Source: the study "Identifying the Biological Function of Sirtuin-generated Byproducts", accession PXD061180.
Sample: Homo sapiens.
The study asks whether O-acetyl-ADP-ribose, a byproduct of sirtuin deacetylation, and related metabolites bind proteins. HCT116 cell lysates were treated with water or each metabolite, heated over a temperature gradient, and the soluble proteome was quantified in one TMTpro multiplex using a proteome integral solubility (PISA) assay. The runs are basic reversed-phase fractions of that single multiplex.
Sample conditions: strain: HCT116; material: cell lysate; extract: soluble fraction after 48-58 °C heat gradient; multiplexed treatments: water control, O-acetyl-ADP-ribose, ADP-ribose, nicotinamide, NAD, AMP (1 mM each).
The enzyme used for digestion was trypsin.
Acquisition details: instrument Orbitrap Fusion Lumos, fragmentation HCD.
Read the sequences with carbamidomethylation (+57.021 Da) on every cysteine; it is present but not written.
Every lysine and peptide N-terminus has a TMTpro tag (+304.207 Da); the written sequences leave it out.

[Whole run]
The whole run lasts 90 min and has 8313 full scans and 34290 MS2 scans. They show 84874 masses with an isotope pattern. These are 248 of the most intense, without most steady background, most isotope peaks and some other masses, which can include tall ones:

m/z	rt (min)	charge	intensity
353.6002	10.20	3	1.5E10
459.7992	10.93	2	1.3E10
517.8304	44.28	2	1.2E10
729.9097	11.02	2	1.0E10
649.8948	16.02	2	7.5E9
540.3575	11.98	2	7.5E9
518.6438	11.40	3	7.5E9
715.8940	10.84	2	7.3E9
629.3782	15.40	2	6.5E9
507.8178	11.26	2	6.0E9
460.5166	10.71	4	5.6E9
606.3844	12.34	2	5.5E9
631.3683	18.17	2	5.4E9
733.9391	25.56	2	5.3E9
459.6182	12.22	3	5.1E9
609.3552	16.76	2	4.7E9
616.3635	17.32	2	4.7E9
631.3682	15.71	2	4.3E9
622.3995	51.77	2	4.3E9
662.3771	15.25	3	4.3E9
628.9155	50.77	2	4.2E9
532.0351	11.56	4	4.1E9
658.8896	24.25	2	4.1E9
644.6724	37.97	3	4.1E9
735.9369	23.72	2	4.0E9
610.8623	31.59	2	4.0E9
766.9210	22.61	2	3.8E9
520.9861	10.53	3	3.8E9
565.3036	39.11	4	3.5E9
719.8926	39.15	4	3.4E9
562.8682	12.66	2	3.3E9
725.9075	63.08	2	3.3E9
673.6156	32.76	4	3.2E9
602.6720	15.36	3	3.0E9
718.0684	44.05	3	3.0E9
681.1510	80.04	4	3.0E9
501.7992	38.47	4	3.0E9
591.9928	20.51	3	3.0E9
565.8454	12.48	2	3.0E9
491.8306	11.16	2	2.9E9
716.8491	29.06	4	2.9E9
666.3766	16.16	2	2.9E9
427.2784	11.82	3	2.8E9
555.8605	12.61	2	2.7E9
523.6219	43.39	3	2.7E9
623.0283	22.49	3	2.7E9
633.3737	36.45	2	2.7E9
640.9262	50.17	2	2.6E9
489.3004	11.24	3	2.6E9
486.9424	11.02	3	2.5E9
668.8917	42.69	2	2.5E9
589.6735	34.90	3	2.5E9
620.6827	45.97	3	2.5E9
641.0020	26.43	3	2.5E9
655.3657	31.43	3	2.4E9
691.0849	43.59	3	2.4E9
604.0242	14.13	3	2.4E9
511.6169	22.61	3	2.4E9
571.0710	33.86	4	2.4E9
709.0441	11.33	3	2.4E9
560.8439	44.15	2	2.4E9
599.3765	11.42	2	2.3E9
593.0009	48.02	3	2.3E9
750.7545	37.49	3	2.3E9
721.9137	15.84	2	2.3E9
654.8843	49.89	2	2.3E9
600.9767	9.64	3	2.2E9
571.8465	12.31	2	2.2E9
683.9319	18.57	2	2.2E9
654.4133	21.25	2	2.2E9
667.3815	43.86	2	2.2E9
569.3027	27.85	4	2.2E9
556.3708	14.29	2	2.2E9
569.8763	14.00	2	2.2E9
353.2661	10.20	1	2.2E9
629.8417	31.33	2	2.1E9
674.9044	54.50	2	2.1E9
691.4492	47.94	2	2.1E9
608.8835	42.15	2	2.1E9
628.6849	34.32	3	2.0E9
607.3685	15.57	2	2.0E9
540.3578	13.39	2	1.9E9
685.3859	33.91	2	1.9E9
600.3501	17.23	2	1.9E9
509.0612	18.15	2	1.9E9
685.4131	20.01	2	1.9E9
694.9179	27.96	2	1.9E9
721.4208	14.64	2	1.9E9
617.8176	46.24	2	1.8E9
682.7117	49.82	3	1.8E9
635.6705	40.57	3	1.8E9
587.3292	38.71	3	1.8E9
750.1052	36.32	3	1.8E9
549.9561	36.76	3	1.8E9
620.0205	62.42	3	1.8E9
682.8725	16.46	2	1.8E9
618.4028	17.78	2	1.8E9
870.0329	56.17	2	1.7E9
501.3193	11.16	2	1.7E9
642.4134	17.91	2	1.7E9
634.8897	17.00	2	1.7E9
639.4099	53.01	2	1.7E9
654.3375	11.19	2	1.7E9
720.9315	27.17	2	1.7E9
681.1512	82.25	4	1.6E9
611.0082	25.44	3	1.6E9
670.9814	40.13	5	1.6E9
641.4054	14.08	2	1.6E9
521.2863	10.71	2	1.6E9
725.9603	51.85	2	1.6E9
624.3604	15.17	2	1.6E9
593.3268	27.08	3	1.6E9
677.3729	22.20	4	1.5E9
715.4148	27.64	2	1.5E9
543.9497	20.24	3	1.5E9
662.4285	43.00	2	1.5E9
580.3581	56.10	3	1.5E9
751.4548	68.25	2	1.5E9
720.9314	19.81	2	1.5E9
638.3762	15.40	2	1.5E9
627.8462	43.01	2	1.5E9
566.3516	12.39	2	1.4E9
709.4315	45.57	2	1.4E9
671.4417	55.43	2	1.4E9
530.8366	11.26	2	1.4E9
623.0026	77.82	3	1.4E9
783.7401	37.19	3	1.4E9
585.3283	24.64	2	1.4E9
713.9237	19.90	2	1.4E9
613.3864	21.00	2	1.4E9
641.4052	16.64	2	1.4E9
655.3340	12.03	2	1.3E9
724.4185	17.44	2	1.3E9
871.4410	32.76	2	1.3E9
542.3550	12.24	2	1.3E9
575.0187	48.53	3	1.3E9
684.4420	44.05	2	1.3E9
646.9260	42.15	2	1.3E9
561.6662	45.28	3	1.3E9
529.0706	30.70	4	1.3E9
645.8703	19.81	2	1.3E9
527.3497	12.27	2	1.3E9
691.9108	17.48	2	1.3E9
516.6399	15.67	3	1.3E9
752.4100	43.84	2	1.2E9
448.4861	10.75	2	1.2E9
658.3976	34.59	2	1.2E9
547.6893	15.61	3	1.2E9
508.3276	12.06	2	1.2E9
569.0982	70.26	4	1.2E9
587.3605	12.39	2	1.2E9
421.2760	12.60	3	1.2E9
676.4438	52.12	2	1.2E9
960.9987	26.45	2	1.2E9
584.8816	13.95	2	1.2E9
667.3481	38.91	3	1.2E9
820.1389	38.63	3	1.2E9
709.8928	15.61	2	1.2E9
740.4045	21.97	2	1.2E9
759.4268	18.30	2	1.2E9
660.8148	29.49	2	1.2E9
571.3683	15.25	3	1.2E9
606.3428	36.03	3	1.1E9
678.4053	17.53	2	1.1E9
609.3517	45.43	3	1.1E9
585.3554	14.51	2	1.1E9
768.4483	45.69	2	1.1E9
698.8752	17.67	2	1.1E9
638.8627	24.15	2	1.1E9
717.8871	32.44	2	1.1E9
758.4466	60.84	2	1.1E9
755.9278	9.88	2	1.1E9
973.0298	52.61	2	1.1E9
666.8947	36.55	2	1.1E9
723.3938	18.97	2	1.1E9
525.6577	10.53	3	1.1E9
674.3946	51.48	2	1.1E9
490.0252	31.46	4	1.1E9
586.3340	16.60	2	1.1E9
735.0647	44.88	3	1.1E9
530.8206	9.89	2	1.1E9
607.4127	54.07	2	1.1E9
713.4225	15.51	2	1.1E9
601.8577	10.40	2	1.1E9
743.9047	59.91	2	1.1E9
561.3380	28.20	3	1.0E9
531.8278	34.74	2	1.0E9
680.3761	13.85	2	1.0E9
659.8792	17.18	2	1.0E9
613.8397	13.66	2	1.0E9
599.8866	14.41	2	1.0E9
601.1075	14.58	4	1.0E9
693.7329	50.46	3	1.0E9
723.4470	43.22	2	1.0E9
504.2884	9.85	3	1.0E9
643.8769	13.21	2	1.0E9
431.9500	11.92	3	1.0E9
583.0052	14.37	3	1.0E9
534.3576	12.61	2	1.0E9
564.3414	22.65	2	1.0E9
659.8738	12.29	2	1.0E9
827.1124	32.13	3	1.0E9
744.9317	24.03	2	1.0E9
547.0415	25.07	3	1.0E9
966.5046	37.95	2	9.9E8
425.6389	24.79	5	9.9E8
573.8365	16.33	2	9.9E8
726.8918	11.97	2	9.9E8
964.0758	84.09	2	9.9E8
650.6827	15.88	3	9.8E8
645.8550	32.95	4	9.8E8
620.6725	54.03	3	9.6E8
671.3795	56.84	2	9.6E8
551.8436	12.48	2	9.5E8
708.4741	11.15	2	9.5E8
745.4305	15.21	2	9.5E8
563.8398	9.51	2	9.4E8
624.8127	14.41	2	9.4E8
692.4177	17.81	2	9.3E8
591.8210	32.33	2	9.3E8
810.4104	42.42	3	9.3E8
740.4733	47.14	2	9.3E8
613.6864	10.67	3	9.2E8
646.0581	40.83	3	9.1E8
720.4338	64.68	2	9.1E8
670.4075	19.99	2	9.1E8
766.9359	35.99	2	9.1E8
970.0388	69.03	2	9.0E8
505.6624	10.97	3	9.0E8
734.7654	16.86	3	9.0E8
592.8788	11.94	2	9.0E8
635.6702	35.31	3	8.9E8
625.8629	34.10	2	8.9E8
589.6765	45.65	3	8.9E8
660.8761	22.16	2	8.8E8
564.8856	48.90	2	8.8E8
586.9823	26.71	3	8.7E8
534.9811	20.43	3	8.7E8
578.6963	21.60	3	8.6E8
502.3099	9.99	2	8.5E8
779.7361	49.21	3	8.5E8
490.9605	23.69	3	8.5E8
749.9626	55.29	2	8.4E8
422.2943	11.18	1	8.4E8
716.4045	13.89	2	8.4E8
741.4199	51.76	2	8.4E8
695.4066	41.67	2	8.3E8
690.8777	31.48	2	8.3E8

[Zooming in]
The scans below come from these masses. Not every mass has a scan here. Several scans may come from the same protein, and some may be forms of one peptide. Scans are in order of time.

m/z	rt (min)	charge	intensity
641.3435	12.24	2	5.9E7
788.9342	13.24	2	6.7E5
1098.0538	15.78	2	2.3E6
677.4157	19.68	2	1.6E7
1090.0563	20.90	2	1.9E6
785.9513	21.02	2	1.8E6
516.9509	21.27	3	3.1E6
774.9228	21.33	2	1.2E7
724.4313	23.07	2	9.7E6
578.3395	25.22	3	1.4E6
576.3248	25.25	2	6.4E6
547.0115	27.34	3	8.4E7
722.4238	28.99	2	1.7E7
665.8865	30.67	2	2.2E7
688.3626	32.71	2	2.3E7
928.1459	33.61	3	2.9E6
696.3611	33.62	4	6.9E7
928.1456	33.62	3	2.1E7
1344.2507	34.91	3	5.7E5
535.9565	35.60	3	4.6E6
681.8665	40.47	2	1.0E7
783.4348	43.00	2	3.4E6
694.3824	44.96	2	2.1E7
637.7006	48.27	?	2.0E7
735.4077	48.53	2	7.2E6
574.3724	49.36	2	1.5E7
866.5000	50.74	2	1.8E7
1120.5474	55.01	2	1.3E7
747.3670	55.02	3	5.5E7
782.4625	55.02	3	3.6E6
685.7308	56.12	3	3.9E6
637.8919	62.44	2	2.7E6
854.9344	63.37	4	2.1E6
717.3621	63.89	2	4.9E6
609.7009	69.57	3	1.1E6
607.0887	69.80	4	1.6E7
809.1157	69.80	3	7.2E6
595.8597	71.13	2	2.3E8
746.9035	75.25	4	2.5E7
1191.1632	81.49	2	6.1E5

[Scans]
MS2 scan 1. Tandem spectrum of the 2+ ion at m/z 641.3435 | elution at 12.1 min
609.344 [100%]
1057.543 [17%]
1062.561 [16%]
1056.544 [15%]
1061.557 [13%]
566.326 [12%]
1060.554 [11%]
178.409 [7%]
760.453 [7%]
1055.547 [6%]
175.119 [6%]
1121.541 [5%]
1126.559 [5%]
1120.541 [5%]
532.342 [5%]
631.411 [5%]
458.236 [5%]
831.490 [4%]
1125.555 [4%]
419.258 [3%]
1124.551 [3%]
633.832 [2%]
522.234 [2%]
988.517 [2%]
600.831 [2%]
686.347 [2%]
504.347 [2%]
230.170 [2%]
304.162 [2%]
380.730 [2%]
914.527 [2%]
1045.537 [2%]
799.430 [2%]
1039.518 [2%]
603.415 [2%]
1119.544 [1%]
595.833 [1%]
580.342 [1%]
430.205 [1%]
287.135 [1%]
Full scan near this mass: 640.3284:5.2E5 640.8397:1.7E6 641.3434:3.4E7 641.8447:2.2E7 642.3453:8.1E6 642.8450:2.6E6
Fragment assignments: 175.119 is y1, 304.162 is y2, 522.234 is y4, 419.258 is b1, 532.342 is b2, 631.411 is b3, 760.453 is b4, 831.490 is b5, 287.135 is y2-NH3, 458.236 is y4-CH4SO, 686.347 is y6-CH4SO, 799.430 is y7-CH4SO, 914.527 is b6-CH4SO, 504.347 is a2, 603.415 is a3, 609.344 is parent-CH4SO²⁺
Match: NIVEAM[Oxidation]ER
Certainty: 90%
From: Peptidyl-prolyl cis-trans isomerase A (PPIA, P62937)

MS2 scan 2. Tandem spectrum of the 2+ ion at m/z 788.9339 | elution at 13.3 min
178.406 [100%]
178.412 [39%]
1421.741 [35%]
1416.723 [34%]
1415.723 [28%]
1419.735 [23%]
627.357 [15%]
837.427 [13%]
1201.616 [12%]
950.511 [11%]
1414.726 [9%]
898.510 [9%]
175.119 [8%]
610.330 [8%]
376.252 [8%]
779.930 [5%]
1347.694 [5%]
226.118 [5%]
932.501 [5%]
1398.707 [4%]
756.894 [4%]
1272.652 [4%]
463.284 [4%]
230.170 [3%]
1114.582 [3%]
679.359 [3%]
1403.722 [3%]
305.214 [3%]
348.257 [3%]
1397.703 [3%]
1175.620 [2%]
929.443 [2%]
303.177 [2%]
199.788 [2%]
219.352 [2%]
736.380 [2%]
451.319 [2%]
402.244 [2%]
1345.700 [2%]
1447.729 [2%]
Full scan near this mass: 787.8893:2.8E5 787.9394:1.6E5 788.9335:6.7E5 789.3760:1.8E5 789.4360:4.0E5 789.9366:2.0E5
Fragment assignments: 175.119 is y1, 303.177 is y2, 402.244 is y3, 627.357 is y5, 898.510 is y8, 1114.582 is y10, 1201.616 is y11, 376.252 is b1, 463.284 is b2, 679.359 is b4, 736.380 is b5, 837.427 is b6, 950.511 is b7, 1175.620 is b9, 610.330 is y5-NH3, 932.501 is b7-H2O, 348.257 is a1, 779.930 is parent-H2O²⁺, 305.214 is whole tag
Match: ASSEGTIPQVQR
Certainty: 99%
From: U3 small nucleolar RNA-associated protein 14 homolog A (UTP14A, Q9BVJ6)

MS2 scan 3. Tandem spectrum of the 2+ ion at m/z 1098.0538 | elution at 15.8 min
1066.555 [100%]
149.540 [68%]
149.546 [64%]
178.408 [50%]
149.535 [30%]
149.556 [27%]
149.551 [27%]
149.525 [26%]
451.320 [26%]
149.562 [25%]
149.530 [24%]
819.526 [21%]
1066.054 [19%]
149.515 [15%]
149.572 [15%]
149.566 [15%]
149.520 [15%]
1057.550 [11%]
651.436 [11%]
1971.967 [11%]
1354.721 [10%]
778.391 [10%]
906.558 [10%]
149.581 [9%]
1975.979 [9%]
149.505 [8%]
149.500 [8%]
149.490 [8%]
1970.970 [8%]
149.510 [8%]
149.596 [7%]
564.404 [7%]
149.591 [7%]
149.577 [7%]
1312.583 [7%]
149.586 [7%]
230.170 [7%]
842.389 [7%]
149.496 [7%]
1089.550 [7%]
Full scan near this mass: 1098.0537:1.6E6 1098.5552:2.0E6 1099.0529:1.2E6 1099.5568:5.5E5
Fragment assignments: 451.320 is y1, 564.404 is y2, 651.436 is y3, 819.526 is y5, 906.558 is y6, 842.389 is b5, 778.391 is b5-CH4SO, 1312.583 is b11-CH4SO, 1066.054 is parent-CH4SO²⁺, 1089.550 is parent-NH3²⁺
Match: STSM[Oxidation]DSGSSESPASLK
Certainty: 90%
From: Intersectin-1 (ITSN1, Q15811)

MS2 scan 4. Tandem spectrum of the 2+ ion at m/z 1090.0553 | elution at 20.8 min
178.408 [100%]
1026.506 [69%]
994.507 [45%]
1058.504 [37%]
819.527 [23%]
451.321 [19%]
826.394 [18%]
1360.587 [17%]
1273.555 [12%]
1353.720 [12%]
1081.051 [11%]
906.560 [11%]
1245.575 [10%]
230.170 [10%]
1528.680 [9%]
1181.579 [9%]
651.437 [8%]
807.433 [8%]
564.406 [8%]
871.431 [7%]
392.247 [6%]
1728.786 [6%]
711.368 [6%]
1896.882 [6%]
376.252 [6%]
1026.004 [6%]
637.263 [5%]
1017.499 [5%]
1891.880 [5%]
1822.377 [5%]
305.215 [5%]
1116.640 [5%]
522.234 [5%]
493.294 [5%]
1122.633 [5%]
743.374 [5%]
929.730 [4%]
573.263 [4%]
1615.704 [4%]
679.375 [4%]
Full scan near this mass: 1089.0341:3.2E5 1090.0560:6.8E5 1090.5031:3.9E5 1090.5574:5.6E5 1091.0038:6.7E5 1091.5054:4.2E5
Compared with scan 3, this peptide measures about 16.00 Da lighter. Shared peaks include scan 3's y1, y2, y3, y5 and y6. Shifted by that mass: scan 3's b5 to 826.394.
Fragment assignments: 451.321 is y1, 564.406 is y2, 651.437 is y3, 819.527 is y5, 906.560 is y6, 1122.633 is y8, 1353.720 is y11, 392.247 is b1, 493.294 is b2, 711.368 is b4, 826.394 is b5, 1273.555 is b10, 1360.587 is b11, 1528.680 is b13, 1615.704 is b14, 1728.786 is b15, 1081.051 is parent-H2O²⁺, 305.215 is whole tag
Match: STSMDSGSSESPASLK
Certainty: 99%
From: Intersectin-1 (ITSN1, Q15811)

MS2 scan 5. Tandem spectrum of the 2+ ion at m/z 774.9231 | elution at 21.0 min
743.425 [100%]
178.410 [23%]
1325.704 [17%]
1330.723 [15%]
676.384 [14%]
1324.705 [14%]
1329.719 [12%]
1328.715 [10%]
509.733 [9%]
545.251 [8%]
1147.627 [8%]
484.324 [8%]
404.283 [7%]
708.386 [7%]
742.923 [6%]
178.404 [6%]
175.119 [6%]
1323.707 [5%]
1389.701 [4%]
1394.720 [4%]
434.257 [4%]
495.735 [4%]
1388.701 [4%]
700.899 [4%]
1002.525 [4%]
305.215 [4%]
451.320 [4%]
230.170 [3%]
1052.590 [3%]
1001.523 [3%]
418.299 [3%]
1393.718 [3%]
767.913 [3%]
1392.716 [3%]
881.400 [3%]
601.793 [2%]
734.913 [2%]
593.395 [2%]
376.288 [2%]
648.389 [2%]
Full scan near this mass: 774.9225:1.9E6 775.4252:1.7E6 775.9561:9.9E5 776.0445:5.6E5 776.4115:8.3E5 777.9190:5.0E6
Fragment assignments: 175.119 is y1, 484.324 is y4, 434.257 is b1, 1001.523 is b6-CH4SO, 742.923 is parent-CH4SO²⁺, 305.215 is whole tag, 1002.525 is b6-CH4SO 13C
Match: EQM[Oxidation]LNEPLVR
Certainty: 90%
From: Gigaxonin (GAN, Q9H2C0)

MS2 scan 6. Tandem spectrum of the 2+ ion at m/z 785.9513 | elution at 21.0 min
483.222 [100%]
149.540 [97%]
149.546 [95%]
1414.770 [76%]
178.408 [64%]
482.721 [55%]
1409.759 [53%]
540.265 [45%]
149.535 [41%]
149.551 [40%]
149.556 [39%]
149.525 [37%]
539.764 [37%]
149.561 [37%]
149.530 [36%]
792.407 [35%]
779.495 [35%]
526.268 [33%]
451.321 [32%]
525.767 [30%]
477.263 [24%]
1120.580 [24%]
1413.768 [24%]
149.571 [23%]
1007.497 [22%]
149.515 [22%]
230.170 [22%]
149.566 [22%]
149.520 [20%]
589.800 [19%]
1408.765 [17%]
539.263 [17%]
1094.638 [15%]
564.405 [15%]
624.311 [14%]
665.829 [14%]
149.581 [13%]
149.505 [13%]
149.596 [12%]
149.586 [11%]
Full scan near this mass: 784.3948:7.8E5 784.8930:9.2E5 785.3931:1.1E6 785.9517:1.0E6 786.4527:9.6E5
Fragment assignments: 451.321 is y1, 564.405 is y2, 779.495 is y4, 1094.638 is y7, 477.263 is b2, 792.407 is b5, 1007.497 is b7, 1120.580 is b8
Match: GDLSDSQLK
Certainty: 60%
Also possible: other (40%)
From: Eukaryotic translation initiation factor 3 subunit K (EIF3K, Q9UBQ5), if the peptide is right

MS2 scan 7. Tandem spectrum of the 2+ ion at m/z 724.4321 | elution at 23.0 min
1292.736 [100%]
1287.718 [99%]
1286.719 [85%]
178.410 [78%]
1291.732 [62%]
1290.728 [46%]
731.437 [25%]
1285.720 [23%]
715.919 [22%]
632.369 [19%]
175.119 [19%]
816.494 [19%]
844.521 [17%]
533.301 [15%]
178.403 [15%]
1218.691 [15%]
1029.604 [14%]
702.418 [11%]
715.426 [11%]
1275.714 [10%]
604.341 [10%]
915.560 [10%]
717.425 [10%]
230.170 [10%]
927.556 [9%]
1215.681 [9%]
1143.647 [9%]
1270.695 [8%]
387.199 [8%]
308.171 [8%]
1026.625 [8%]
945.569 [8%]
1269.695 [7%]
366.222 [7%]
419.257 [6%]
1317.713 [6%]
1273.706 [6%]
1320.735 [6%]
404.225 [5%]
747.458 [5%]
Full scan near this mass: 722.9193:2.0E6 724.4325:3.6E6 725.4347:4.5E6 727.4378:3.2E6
Fragment assignments: 175.119 is y1, 404.225 is y3, 604.341 is y5, 717.425 is y6, 816.494 is y7, 915.560 is y8, 1029.604 is y9, 419.257 is b1, 533.301 is b2, 632.369 is b3, 731.437 is b4, 844.521 is b5, 945.569 is b6, 387.199 is y3-NH3, 927.556 is b6-H2O, 1026.625 is b7-H2O, 715.426 is parent-H2O²⁺, 715.919 is parent-NH3²⁺
Match: NNVVITVTQR
Certainty: 99%
From: CD109 antigen (CD109, Q6YHK3)

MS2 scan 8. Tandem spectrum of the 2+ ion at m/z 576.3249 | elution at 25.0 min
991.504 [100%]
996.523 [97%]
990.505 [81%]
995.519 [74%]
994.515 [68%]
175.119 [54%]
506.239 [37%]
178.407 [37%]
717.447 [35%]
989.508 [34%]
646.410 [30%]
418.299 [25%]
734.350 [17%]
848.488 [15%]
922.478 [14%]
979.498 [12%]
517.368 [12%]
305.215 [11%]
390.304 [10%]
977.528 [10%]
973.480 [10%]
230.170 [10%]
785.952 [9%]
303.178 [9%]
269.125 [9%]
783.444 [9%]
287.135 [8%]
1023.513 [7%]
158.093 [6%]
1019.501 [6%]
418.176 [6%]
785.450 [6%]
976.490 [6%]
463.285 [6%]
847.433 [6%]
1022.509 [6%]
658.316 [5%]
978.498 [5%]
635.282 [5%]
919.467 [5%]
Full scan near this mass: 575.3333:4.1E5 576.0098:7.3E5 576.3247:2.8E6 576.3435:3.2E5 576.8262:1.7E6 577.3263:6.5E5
Fragment assignments: 175.119 is y1, 506.239 is y4, 635.282 is y5, 734.350 is y6, 418.299 is b1, 517.368 is b2, 646.410 is b3, 717.447 is b4, 848.488 is b5, 977.528 is b6, 158.093 is y1-NH3, 287.135 is y2-NH3, 418.176 is y3-NH3, 390.304 is a1, 305.215 is whole tag
Match: IVEAMER
Certainty: 99%
From: Peptidyl-prolyl cis-trans isomerase A (PPIA, P62937)

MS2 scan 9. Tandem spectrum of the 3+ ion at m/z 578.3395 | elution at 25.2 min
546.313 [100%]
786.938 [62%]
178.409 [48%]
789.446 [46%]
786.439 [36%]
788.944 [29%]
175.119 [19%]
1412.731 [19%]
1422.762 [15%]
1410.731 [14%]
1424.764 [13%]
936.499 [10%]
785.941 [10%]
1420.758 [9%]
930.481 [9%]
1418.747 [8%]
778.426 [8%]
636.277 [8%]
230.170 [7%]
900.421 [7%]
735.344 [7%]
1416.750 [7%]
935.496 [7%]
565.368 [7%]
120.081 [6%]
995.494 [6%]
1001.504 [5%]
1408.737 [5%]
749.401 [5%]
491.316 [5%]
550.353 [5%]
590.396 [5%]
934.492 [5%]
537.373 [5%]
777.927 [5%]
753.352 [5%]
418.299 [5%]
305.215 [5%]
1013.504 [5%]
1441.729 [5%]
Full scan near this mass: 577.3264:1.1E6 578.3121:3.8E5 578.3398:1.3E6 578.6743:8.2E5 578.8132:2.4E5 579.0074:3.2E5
Fragment assignments: 175.119 is y1, 753.352 is b4, 900.421 is b5, 1013.504 is b6, 590.396 is y2-NH3, 735.344 is b4-H2O, 995.494 is b6-H2O, 120.081 is immonium F, 305.215 is whole tag
Match: NCSSFLIKR
Certainty: 90%
From: Large ribosomal subunit protein eL28 (RPL28, P46779)

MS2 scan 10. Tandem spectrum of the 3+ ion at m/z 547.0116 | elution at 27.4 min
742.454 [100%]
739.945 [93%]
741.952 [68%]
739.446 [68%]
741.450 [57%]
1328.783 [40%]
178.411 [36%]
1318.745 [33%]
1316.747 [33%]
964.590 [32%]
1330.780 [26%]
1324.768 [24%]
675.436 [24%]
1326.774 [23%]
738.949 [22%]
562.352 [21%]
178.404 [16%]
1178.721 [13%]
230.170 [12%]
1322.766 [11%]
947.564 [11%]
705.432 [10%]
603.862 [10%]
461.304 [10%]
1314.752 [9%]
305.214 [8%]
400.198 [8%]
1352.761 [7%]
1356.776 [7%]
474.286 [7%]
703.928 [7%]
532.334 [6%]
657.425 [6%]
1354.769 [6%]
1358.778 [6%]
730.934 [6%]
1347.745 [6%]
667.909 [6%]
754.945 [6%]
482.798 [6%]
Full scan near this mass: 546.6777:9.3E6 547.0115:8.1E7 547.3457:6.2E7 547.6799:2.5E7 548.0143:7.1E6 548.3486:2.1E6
Fragment assignments: 964.590 is y5, 482.798 is y5²⁺, 1178.721 is y7, 461.304 is b2, 562.352 is b3, 675.436 is b4, 947.564 is y5-NH3, 474.286 is y5-NH3²⁺, 657.425 is b4-H2O, 305.214 is whole tag
Match: GVTIPYRPK
Certainty: 45%
Also possible: other (55%)
From: Poly(rC)-binding protein 2 (PCBP2, Q15366), if the peptide is right

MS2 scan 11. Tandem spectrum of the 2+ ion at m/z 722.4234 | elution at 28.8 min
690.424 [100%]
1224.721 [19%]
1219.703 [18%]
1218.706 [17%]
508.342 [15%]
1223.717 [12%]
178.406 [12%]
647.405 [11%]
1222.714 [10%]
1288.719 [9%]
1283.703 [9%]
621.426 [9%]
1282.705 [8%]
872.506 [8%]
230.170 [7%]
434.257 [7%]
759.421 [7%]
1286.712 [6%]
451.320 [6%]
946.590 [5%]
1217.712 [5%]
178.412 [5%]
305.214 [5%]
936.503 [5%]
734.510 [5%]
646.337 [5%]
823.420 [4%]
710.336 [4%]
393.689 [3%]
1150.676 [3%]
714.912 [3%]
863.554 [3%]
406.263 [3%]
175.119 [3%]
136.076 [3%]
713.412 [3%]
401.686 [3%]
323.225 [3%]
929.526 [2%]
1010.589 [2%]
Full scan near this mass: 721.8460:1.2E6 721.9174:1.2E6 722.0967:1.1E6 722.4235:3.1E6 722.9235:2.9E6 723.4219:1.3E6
Fragment assignments: 451.320 is y1, 508.342 is y2, 621.426 is y3, 734.510 is y4, 863.554 is y5, 1010.589 is y6, 434.257 is b1, 710.336 is b3, 823.420 is b4, 936.503 is b5, 946.590 is y6-CH4SO, 646.337 is b3-CH4SO, 759.421 is b4-CH4SO, 872.506 is b5-CH4SO, 929.526 is b6-CH4SO, 406.263 is a1, 690.424 is parent-CH4SO²⁺, 713.412 is parent-H2O²⁺, 305.214 is whole tag
Match: EM[Oxidation]ELLGK
Certainty: 99%
From: Autophagy-related protein 16-1 (ATG16L1, Q676U5)

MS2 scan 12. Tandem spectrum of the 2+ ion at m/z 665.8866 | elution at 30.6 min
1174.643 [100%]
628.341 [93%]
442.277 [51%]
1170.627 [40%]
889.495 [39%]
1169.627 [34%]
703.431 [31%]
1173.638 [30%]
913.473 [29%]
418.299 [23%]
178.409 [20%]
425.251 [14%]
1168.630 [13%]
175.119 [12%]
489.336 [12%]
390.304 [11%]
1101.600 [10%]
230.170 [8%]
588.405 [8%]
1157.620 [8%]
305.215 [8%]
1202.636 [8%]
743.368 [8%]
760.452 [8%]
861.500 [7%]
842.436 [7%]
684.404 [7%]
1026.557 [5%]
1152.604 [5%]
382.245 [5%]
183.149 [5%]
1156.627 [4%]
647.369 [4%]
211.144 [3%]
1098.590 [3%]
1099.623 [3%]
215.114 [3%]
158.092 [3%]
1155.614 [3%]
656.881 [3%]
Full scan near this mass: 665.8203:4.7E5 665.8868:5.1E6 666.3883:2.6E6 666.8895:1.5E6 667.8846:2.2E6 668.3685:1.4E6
Fragment assignments: 175.119 is y1, 442.277 is y4, 628.341 is y6, 743.368 is y7, 842.436 is y8, 913.473 is y9, 418.299 is b1, 489.336 is b2, 588.405 is b3, 703.431 is b4, 760.452 is b5, 889.495 is b6, 1099.623 is b8, 158.092 is y1-NH3, 215.114 is y2-NH3, 425.251 is y4-NH3, 390.304 is a1, 861.500 is a6, 656.881 is parent-H2O²⁺, 183.149 is internal PL-CO, 211.144 is internal PL, 305.215 is whole tag
Match: IAVDGEPLGR
Certainty: 99%
From: Peptidyl-prolyl cis-trans isomerase A (PPIA, P62937)

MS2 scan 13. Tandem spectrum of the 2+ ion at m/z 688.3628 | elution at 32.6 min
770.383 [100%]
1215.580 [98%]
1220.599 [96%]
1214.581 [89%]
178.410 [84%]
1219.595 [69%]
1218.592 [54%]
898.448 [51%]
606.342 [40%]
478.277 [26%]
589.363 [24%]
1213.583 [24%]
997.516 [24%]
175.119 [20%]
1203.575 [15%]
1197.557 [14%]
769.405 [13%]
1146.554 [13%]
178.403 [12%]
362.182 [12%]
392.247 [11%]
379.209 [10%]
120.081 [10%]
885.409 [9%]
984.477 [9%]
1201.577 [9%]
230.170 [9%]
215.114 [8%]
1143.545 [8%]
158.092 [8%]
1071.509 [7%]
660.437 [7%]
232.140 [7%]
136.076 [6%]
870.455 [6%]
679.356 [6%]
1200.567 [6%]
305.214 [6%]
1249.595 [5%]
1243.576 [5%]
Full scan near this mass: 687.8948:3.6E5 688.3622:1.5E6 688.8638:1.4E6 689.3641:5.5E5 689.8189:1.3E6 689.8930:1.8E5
Fragment assignments: 175.119 is y1, 232.140 is y2, 379.209 is y3, 478.277 is y4, 770.383 is y6, 885.409 is y7, 984.477 is y8, 392.247 is b1, 606.342 is b3, 769.405 is b4, 898.448 is b5, 997.516 is b6, 158.092 is y1-NH3, 215.114 is y2-NH3, 362.182 is y3-NH3, 870.455 is a5, 679.356 is parent-H2O²⁺, 120.081 is immonium F, 136.076 is immonium Y, 305.214 is whole tag
Match: SVDYEVFGR
Certainty: 99%
From: Acylphosphatase-2 (ACYP2, P14621)

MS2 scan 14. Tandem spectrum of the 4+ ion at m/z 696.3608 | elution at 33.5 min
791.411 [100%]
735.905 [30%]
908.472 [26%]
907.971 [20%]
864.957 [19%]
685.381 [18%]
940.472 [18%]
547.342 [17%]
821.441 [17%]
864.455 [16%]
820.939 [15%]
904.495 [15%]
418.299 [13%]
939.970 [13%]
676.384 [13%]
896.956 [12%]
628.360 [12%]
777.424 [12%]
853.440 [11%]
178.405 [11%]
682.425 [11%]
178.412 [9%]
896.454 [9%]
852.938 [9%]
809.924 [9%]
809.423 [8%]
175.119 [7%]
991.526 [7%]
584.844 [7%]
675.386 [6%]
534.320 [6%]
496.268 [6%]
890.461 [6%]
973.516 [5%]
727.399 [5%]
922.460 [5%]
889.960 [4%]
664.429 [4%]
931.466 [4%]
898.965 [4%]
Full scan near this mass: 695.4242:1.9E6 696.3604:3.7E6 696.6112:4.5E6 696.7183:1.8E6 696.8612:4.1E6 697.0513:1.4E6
Fragment assignments: 175.119 is y1, 682.425 is y6, 534.320 is y10²⁺, 584.844 is y11²⁺, 628.360 is y12²⁺, 685.381 is y13²⁺, 735.905 is y14²⁺, 809.423 is y15²⁺, 852.938 is y16²⁺, 896.454 is y17²⁺, 939.970 is y18²⁺, 418.299 is b1, 547.342 is b2, 676.384 is b3, 791.411 is b4, 904.495 is b5, 991.526 is b6, 727.399 is y14-NH3²⁺, 777.424 is y15-CH4SO²⁺, 820.939 is y16-CH4SO²⁺, 864.455 is y17-CH4SO²⁺, 907.971 is y18-CH4SO²⁺, 931.466 is y18-NH3²⁺, 973.516 is b6-H2O, 809.924 is y15²⁺ 13C, 821.441 is y16-CH4SO²⁺ 13C, 853.440 is y16²⁺ 13C, 864.957 is y17-CH4SO²⁺ 13C, 896.956 is y17²⁺ 13C, 908.472 is y18-CH4SO²⁺ 13C, 940.472 is y18²⁺ 13C
Match: LEEDISSSM[Oxidation]TNSTAASRPPVTLR
Certainty: 99%
From: Poly(rC)-binding protein 2 (PCBP2, Q15366)

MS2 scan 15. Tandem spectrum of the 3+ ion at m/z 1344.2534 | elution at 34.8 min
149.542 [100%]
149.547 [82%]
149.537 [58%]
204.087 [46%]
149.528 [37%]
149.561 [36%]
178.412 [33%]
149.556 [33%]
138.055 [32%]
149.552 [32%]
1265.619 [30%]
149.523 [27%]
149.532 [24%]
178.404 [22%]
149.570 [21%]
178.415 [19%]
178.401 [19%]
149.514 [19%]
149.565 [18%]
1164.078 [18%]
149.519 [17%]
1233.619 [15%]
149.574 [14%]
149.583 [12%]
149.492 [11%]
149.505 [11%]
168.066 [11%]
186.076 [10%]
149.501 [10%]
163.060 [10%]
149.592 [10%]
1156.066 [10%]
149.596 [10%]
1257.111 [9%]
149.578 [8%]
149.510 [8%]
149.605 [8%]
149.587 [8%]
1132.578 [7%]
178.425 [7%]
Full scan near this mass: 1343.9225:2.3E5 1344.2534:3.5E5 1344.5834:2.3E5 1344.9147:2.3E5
Fragment assignments: no ion series assigned
Match: unknown

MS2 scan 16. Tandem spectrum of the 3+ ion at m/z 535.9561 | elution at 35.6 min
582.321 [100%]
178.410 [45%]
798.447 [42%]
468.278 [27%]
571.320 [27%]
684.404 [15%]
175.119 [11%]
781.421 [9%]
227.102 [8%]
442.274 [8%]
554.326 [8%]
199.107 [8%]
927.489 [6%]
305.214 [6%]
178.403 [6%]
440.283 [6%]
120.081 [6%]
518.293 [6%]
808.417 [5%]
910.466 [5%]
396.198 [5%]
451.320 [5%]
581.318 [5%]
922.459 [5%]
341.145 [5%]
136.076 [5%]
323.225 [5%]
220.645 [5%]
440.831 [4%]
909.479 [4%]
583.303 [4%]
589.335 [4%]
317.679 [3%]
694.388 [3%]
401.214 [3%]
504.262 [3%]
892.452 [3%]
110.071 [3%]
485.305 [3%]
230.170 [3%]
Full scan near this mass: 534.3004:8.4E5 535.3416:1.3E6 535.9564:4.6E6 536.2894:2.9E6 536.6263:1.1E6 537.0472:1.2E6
Fragment assignments: no ion series assigned
Match: unidentified

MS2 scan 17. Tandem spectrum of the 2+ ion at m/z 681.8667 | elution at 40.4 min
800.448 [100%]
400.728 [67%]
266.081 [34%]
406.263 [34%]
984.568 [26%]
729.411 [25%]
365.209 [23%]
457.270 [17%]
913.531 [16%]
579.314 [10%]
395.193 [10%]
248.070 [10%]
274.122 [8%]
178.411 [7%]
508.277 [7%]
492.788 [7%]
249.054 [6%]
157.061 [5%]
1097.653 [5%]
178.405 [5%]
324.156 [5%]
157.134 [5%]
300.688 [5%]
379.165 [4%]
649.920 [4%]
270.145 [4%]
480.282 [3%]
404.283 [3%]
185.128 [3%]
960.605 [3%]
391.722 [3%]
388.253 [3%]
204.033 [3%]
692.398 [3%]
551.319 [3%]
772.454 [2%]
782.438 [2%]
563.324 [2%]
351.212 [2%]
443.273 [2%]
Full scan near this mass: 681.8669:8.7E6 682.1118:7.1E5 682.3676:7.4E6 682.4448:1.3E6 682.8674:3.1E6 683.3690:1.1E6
Fragment assignments: 266.081 is y2, 379.165 is y3, 406.263 is b1, 729.411 is b4, 800.448 is b5, 913.531 is b6, 984.568 is b7, 1097.653 is b8, 248.070 is y2-H2O, 782.438 is b5-H2O, 772.454 is a5, 157.134 is internal AI-CO, 185.128 is internal AI, 274.122 is internal LC, 324.156 is internal PPE, 395.193 is internal PPEA, 508.277 is internal PPEAI, 579.314 is internal PPEAIA
Match: TPPEAIALCS
Certainty: 99%
From: Glycogen synthase kinase-3 alpha (GSK3A, P49840) (or a close relative)

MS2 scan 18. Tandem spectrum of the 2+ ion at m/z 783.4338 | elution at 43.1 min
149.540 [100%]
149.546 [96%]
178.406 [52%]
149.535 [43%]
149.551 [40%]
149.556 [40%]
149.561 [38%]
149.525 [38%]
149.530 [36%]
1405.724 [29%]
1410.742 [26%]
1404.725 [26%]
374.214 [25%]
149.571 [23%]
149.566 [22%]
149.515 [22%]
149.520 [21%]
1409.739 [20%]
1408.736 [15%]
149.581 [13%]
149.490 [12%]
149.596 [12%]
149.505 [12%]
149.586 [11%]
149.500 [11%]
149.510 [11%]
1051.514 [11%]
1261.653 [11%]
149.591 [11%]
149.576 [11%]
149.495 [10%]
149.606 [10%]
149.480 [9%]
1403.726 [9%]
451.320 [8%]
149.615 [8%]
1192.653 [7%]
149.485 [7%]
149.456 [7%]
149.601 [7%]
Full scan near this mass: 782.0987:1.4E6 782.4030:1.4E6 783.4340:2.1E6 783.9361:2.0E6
Fragment assignments: 374.214 is y3, 1051.514 is y10, 1192.653 is b9
Match: PISGFITGDQAR
Certainty: 50%
Also possible: other (50%)
From: Intersectin-1 (ITSN1, Q15811), if the peptide is right

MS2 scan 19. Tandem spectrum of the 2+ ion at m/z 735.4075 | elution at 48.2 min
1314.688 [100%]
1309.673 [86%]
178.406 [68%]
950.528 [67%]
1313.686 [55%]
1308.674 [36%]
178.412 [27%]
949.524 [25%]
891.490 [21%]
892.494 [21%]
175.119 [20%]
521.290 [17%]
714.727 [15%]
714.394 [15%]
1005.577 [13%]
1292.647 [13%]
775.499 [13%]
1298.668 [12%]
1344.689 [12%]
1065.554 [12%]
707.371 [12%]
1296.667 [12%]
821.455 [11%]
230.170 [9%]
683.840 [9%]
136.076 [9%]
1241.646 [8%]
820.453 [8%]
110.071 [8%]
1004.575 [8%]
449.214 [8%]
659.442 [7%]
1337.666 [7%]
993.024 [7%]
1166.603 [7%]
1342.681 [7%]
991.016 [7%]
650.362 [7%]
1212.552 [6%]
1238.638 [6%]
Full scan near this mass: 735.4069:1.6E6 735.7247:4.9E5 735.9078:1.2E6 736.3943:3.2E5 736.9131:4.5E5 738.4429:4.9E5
Fragment assignments: 175.119 is y1, 650.362 is y5, 949.524 is y7, 521.290 is b2, 707.371 is b3, 820.453 is b4, 891.490 is b5, 1004.575 is b6, 449.214 is y3-NH3, 136.076 is immonium Y, 892.494 is b5 13C
Match: TDWIAIYQR
Certainty: 99%
From: cAMP-dependent protein kinase catalytic subunit alpha (PRKACA, P17612) (or a close relative)

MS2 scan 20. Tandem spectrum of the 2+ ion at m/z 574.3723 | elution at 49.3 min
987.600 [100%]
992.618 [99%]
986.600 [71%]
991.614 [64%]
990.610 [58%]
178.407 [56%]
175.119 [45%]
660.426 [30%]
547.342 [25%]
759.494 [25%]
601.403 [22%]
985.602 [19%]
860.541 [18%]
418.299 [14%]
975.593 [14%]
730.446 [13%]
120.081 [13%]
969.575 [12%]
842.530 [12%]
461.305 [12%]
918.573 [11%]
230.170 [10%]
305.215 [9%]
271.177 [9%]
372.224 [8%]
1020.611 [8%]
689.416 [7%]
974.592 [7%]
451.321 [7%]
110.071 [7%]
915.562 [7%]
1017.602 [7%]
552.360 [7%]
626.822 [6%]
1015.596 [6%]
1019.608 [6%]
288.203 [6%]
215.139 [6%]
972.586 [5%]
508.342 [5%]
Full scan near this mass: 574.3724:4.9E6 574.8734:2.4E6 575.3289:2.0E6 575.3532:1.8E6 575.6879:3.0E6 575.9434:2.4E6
Fragment assignments: 175.119 is y1, 288.203 is y2, 601.403 is y5, 730.446 is y6, 418.299 is b1, 547.342 is b2, 660.426 is b3, 759.494 is b4, 860.541 is b5, 271.177 is y2-NH3, 372.224 is y3-NH3, 842.530 is b5-H2O, 305.215 is whole tag
Match: IEIVTLR
Certainty: 99%
From: Rab GTPase-binding effector protein 2 (RABEP2, Q9H5N1)

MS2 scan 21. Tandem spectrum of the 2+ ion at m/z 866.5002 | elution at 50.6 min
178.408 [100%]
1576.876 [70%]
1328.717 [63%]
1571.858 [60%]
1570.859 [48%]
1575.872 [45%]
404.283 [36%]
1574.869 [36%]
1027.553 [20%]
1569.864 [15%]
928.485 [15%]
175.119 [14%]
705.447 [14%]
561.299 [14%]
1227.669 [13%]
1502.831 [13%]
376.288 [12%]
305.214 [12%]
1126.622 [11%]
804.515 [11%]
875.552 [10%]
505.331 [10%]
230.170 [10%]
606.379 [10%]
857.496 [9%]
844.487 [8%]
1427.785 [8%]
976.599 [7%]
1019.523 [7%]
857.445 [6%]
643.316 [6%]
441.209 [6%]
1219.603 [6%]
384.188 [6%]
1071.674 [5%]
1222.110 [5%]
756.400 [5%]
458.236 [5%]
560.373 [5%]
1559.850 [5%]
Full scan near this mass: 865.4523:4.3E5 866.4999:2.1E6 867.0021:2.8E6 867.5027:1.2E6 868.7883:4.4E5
Fragment assignments: 175.119 is y1, 458.236 is y4, 643.316 is y6, 756.400 is y7, 857.445 is y8, 928.485 is y9, 1027.553 is y10, 1126.622 is y11, 1227.669 is y12, 1328.717 is y13, 404.283 is b1, 505.331 is b2, 606.379 is b3, 705.447 is b4, 804.515 is b5, 875.552 is b6, 976.599 is b7, 384.188 is y3-NH3, 441.209 is y4-NH3, 1071.674 is b8-H2O, 376.288 is a1, 857.496 is parent-H2O²⁺, 305.214 is whole tag
Match: VTTVVATLGQGPER
Certainty: 99%
From: Glycogen synthase kinase-3 alpha (GSK3A, P49840)

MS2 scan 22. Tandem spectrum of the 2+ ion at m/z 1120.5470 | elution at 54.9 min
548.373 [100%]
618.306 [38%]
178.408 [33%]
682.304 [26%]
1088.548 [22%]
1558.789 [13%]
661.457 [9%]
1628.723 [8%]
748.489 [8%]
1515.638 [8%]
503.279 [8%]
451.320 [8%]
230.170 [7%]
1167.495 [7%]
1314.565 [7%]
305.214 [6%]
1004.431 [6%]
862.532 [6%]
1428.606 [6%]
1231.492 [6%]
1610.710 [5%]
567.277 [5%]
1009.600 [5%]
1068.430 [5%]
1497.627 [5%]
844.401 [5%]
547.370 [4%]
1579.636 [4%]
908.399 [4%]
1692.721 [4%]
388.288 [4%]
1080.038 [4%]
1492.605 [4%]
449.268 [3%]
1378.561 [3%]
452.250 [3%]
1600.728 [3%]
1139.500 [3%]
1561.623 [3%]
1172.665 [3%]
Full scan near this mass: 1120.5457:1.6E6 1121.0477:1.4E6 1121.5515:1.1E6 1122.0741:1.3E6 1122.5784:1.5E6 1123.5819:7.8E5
Fragment assignments: 451.320 is y1, 548.373 is y2, 661.457 is y3, 748.489 is y4, 862.532 is y5, 1009.600 is y6, 1172.665 is y7, 1558.789 is y10, 452.250 is b1, 567.277 is b2, 682.304 is b3, 908.399 is b5, 1068.430 is b6, 1231.492 is b7, 1378.561 is b8, 1492.605 is b9, 1579.636 is b10, 1692.721 is b11, 503.279 is b2-CH4SO, 618.306 is b3-CH4SO, 844.401 is b5-CH4SO, 1004.431 is b6-CH4SO, 1167.495 is b7-CH4SO, 1314.565 is b8-CH4SO, 1428.606 is b9-CH4SO, 1515.638 is b10-CH4SO, 1561.623 is b10-H2O, 1628.723 is b11-CH4SO, 1088.548 is parent-CH4SO²⁺, 305.214 is whole tag
Match: M[Oxidation]DDPECYFNSLPK
Certainty: 99%
From: Kynurenine--oxoglutarate transaminase 3 (KYAT3, Q6YP21)

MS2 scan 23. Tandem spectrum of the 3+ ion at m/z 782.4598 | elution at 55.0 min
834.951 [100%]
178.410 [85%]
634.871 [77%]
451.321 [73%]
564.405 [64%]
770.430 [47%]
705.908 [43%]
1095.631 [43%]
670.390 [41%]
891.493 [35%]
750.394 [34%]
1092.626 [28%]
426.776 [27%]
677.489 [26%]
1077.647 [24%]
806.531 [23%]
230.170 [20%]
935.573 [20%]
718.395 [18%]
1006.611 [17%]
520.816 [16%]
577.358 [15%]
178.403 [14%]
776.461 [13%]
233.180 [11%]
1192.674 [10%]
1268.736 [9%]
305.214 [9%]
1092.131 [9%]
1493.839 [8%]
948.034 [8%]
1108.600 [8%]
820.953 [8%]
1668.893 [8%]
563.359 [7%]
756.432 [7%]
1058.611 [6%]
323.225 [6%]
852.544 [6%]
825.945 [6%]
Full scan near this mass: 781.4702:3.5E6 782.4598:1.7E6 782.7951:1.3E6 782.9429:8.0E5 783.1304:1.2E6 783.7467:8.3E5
Fragment assignments: 451.321 is y1, 564.405 is y2, 677.489 is y3, 806.531 is y4, 935.573 is y5, 1006.611 is y6, 1077.647 is y7, 1192.674 is y8, 1493.839 is y11, 852.544 is b2, 426.776 is b2²⁺, 520.816 is b4²⁺, 577.358 is b5²⁺, 1268.736 is b6, 634.871 is b6²⁺, 670.390 is b7²⁺, 705.908 is b8²⁺, 770.430 is b9²⁺, 1668.893 is b10, 834.951 is b10²⁺, 891.493 is b11²⁺, 948.034 is b12²⁺, 825.945 is b10-H2O²⁺, 776.461 is parent-H2O³⁺, 305.214 is whole tag
Match: KDSTLDAAEEIIK
Certainty: 99%
From: Kynurenine--oxoglutarate transaminase 3 (KYAT3, Q6YP21)

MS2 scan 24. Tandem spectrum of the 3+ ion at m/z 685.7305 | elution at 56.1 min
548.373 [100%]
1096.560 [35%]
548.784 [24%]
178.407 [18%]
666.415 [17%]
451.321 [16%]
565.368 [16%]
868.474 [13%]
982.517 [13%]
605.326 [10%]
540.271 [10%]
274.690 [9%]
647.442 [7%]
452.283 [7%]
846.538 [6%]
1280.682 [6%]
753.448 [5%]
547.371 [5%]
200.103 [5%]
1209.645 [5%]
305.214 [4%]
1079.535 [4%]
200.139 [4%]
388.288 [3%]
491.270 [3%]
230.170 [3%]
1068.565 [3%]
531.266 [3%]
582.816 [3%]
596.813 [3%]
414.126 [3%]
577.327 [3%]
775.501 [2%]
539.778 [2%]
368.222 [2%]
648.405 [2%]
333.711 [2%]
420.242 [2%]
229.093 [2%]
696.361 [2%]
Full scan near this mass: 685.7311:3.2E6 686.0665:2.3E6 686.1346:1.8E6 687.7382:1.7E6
Fragment assignments: 451.321 is y1, 548.373 is y2, 274.690 is y2²⁺, 647.442 is y3, 775.501 is y4, 846.538 is y5, 452.283 is b1, 565.368 is b2, 666.415 is b3, 753.448 is b4, 868.474 is b5, 982.517 is b6, 1096.560 is b7, 1209.645 is b8, 1280.682 is b9, 648.405 is b3-H2O, 1079.535 is b7-NH3, 1068.565 is a7, 200.103 is internal AQ, 229.093 is internal NN, 305.214 is whole tag
Match: FLTSDNNIAQVPK
Certainty: 99%
From: Protein NPAT (NPAT, Q14207)

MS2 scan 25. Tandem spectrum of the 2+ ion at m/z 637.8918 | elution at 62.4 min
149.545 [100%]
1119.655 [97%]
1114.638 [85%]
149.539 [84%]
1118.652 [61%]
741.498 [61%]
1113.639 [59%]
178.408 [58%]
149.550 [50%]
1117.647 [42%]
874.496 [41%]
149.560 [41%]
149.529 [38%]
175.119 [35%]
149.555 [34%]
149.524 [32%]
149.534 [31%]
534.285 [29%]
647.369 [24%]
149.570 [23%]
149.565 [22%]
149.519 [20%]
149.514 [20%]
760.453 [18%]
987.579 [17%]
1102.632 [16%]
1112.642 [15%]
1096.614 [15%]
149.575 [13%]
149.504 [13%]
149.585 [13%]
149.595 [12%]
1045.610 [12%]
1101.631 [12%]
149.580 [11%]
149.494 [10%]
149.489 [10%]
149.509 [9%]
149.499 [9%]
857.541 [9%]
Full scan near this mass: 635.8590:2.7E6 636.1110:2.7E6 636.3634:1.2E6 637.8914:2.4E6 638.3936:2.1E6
Fragment assignments: 175.119 is y1, 741.498 is y6, 534.285 is b2, 647.369 is b3, 760.453 is b4, 874.496 is b5, 987.579 is b6
Match: NDLLNIIR
Certainty: 99%
From: Telomeric repeat-binding factor 2 (TERF2, Q15554)

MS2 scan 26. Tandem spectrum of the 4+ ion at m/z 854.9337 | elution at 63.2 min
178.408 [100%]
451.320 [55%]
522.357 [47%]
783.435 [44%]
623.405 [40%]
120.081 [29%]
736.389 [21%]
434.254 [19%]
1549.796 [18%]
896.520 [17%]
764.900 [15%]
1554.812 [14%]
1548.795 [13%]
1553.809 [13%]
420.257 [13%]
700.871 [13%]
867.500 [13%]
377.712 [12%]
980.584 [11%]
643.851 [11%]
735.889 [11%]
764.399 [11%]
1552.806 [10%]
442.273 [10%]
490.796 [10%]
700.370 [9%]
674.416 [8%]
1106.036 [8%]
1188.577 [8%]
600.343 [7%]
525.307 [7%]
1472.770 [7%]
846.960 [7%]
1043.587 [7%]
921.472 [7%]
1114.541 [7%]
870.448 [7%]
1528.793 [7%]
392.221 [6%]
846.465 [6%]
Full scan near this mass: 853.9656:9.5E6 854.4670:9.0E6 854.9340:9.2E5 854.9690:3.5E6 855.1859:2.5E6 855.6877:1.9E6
Fragment assignments: 451.320 is y1, 522.357 is y2, 623.405 is y3, 783.435 is y4, 392.221 is y4²⁺, 896.520 is y5, 1043.587 is y6, 442.273 is b1, 600.343 is b3, 377.712 is b5²⁺, 867.500 is b6, 434.254 is b6²⁺, 980.584 is b7, 490.796 is b7²⁺, 700.370 is b11²⁺, 735.889 is b12²⁺, 764.399 is b13²⁺, 525.307 is b2-H2O, 120.081 is immonium F, 700.871 is b11²⁺ 13C, 764.900 is b13²⁺ 13C
Match: HTGPGILSM[Oxidation]ANAGPNTN[Deamidated]GSQFFICTAK
Certainty: 50%
Also possible: HTGPGILSM[Oxidation]ANAGPN[Deamidated]TNGSQFFICTAK (30%); HTGPGILSM[Oxidation]AN[Deamidated]AGPNTNGSQFFICTAK (10%)
From: Peptidyl-prolyl cis-trans isomerase A (PPIA, P62937)

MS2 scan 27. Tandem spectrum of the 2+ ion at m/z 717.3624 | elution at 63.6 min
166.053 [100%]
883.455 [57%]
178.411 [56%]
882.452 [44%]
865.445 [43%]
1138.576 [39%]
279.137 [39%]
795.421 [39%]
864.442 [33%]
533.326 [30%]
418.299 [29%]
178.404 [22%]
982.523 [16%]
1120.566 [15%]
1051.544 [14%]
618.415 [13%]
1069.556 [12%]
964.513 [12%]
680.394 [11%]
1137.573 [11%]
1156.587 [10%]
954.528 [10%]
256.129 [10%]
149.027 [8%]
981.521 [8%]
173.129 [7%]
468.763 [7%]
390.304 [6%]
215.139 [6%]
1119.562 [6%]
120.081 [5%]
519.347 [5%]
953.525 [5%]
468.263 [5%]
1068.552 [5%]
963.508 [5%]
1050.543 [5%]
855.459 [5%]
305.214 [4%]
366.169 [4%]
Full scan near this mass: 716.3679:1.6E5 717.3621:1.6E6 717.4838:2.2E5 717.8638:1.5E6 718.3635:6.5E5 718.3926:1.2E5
Fragment assignments: 166.053 is y1, 279.137 is y2, 366.169 is y3, 418.299 is b1, 533.326 is b2, 680.394 is b3, 795.421 is b4, 882.452 is b5, 981.521 is b6, 1068.552 is b7, 215.139 is y2-CH4SO, 864.442 is b5-H2O, 963.508 is b6-H2O, 1050.543 is b7-H2O, 1137.573 is b8-H2O, 390.304 is a1, 953.525 is a6, 120.081 is immonium F, 305.214 is whole tag
Match: IDFDSVSSIM[Oxidation]
Certainty: 99%
From: Eukaryotic translation initiation factor 3 subunit K (EIF3K, Q9UBQ5)

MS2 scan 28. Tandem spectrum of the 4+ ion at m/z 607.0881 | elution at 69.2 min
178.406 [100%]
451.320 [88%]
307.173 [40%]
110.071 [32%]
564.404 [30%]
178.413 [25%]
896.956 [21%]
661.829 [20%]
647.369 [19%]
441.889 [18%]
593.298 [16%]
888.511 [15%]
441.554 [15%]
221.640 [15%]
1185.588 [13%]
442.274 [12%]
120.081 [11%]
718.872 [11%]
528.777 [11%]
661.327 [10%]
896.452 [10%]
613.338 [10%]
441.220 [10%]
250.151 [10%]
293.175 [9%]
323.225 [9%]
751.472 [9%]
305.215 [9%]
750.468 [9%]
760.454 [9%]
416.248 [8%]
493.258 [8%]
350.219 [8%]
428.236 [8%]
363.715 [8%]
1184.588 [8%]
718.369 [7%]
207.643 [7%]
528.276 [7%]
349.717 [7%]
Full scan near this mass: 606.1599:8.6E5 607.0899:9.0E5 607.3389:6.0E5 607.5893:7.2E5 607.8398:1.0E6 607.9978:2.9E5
Fragment assignments: 451.320 is y1, 564.404 is y2, 750.468 is y4, 442.274 is b1, 221.640 is b1²⁺, 250.151 is b2²⁺, 613.338 is b3, 307.173 is b3²⁺, 363.715 is b4²⁺, 428.236 is b5²⁺, 528.276 is b7²⁺, 1184.588 is b8, 661.327 is b9²⁺, 441.220 is b9³⁺, 110.071 is immonium H, 305.215 is whole tag, 441.554 is b9³⁺ 13C, 441.889 is b9³⁺ 13C2
Match: HGNLEEAEHLLQDAIK
Certainty: 99%
From: Pre-mRNA-processing factor 39 (PRPF39, Q86UA1)

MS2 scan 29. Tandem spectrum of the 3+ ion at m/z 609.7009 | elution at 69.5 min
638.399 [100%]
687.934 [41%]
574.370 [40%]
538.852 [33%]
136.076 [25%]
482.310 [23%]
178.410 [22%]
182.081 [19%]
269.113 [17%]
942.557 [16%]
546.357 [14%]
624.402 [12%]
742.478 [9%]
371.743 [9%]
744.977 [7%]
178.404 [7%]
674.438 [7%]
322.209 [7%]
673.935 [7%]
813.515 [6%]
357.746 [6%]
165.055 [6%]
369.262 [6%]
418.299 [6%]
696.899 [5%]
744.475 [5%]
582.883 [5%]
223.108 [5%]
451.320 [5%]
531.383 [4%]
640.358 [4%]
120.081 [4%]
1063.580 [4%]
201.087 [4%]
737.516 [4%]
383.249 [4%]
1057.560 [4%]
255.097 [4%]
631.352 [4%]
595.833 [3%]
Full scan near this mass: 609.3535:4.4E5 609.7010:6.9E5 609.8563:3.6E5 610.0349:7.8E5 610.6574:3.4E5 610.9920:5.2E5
Fragment assignments: 182.081 is y1, 269.113 is y2, 737.516 is b1, 369.262 is b1²⁺, 482.310 is b3²⁺, 538.852 is b4²⁺, 574.370 is b5²⁺, 638.399 is b6²⁺, 687.934 is b7²⁺, 744.475 is b8²⁺, 136.076 is immonium Y, 744.977 is b8²⁺ 13C
Match: KPEIAQVIASY
Certainty: 99%
From: Intersectin-1 (ITSN1, Q15811)

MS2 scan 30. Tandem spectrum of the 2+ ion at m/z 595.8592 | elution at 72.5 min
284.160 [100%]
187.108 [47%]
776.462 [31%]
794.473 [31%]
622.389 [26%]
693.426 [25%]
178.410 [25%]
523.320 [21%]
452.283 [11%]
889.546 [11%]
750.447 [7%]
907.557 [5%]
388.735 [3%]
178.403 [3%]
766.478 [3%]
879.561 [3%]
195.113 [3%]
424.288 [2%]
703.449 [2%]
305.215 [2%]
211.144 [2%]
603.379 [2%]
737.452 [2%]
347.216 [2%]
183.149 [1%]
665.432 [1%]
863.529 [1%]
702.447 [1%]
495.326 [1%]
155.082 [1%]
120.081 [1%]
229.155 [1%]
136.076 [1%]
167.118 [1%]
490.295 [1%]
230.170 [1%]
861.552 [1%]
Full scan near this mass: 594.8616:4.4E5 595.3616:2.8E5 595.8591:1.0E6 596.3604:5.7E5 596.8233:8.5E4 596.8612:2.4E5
Fragment assignments: 187.108 is y2, 284.160 is y3, 452.283 is b1, 523.320 is b2, 622.389 is b3, 693.426 is b4, 794.473 is b5, 907.557 is b6, 776.462 is b5-H2O, 889.546 is b6-H2O, 424.288 is a1, 495.326 is a2, 665.432 is a4, 766.478 is a5, 879.561 is a6, 167.118 is internal PP-CO, 183.149 is internal LP-CO, 195.113 is internal PP, 211.144 is internal LP, 120.081 is immonium F, 305.215 is whole tag
Match: FAVATLPPA
Certainty: 99%
From: Proteasome subunit beta type-6 (PSMB6, P28072)

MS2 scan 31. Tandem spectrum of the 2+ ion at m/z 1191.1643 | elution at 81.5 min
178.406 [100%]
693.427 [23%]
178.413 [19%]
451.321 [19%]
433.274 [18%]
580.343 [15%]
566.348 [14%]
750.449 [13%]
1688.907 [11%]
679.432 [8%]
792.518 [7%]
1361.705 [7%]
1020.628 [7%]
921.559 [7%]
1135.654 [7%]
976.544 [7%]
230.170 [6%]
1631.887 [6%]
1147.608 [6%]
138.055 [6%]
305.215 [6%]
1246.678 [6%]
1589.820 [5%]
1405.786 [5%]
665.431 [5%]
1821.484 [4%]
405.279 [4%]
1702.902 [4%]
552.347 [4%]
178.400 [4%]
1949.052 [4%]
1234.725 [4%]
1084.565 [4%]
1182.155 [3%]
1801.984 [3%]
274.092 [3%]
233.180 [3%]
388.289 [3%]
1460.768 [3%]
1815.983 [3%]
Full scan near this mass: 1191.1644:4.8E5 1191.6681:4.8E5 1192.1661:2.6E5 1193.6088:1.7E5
Fragment assignments: 451.321 is y1, 566.348 is y2, 679.432 is y3, 792.518 is y4, 921.559 is y5, 1020.628 is y6, 1135.654 is y7, 1234.725 is y8, 1405.786 is y10, 1631.887 is y12, 1688.907 is y13, 1801.984 is y14, 1949.052 is y15, 433.274 is b1, 580.343 is b2, 693.427 is b3, 750.449 is b4, 976.544 is b6, 1147.608 is b8, 1246.678 is b9, 1361.705 is b10, 1460.768 is b11, 1589.820 is b12, 1702.902 is b13, 1815.983 is b14, 405.279 is a1, 552.347 is a2, 665.431 is a3, 1182.155 is parent-H2O²⁺, 305.215 is whole tag
Match: QFLGPEGNVDVELIDK
Certainty: 99%
From: Caspase recruitment domain-containing protein 8 (CARD8, Q9Y2G2)

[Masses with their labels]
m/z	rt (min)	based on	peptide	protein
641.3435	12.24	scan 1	NIVEAM[Oxidation]ER	PPIA
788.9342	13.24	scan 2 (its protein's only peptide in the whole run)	ASSEGTIPQVQR	UTP14A (rests on one peptide)
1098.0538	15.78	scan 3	STSM[Oxidation]DSGSSESPASLK	ITSN1
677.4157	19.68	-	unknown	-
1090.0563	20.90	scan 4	STSMDSGSSESPASLK	ITSN1
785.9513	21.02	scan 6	GDLSDSQLK (uncertain)	EIF3K, if the peptide is right
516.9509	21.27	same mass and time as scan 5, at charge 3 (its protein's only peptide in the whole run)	EQM[Oxidation]LNEPLVR	GAN (rests on one peptide)
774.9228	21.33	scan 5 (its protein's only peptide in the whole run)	EQM[Oxidation]LNEPLVR	GAN (rests on one peptide)
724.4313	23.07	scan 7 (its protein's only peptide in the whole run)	NNVVITVTQR	CD109 (rests on one peptide)
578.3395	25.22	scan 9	NCSSFLIKR	RPL28
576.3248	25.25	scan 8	IVEAMER	PPIA
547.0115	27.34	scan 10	GVTIPYRPK (only a guess)	PCBP2, if the peptide is right
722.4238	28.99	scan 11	EM[Oxidation]ELLGK	ATG16L1
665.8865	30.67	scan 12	IAVDGEPLGR	PPIA
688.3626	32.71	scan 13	SVDYEVFGR	ACYP2
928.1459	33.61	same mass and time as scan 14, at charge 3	LEEDISSSM[Oxidation]TNSTAASRPPVTLR	PCBP2
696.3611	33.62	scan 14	LEEDISSSM[Oxidation]TNSTAASRPPVTLR	PCBP2
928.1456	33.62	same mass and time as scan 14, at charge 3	LEEDISSSM[Oxidation]TNSTAASRPPVTLR	PCBP2
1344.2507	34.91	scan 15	unknown	-
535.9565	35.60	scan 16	unknown	-
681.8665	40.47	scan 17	TPPEAIALCS	GSK3A (or a close relative)
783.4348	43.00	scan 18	PISGFITGDQAR (uncertain)	ITSN1, if the peptide is right
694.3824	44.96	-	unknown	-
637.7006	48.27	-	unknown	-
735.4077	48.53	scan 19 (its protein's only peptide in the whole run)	TDWIAIYQR	PRKACA (or a close relative) (rests on one peptide)
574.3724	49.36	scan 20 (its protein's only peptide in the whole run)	IEIVTLR	RABEP2 (rests on one peptide)
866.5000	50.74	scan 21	VTTVVATLGQGPER	GSK3A
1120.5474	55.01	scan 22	M[Oxidation]DDPECYFNSLPK	KYAT3
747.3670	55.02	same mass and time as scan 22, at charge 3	M[Oxidation]DDPECYFNSLPK	KYAT3
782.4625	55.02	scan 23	KDSTLDAAEEIIK	KYAT3
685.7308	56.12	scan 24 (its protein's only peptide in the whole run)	FLTSDNNIAQVPK	NPAT (rests on one peptide)
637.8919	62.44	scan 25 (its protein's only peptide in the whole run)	NDLLNIIR	TERF2 (rests on one peptide)
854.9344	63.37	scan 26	HTGPGILSM[Oxidation]ANAGPNTN[Deamidated]GSQFFICTAK (site uncertain)	PPIA
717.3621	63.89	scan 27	IDFDSVSSIM[Oxidation]	EIF3K
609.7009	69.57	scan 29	KPEIAQVIASY	ITSN1
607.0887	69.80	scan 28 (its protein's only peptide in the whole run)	HGNLEEAEHLLQDAIK	PRPF39 (rests on one peptide)
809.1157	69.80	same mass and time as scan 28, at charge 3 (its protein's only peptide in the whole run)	HGNLEEAEHLLQDAIK	PRPF39 (rests on one peptide)
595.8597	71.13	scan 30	FAVATLPPA	PSMB6
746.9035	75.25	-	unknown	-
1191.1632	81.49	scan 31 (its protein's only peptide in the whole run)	QFLGPEGNVDVELIDK	CARD8 (rests on one peptide)

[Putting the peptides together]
- Scans 1, 8, 12 and 26: 4 peptides of Peptidyl-prolyl cis-trans isomerase A (PPIA, P62937). These scans cover residues 10-19, 92-118 and 137-144 of its 165 residues.
- Scans 3, 4 and 29: 2 peptides of Intersectin-1 (ITSN1, Q15811). These scans cover residues 976-991 and 1075-1085 of its 1721 residues. Scan 18 may belong here too.
- Scans 17 and 21: 2 peptides of Glycogen synthase kinase-3 alpha (GSK3A, P49840). These scans cover residues 100-113 and 372-381 of its 483 residues. 1 of the peptides could also come from a close relative.
- Scans 22 and 23: 2 peptides of Kynurenine--oxoglutarate transaminase 3 (KYAT3, Q6YP21). These scans cover residues 332-344 and 435-447 of its 454 residues.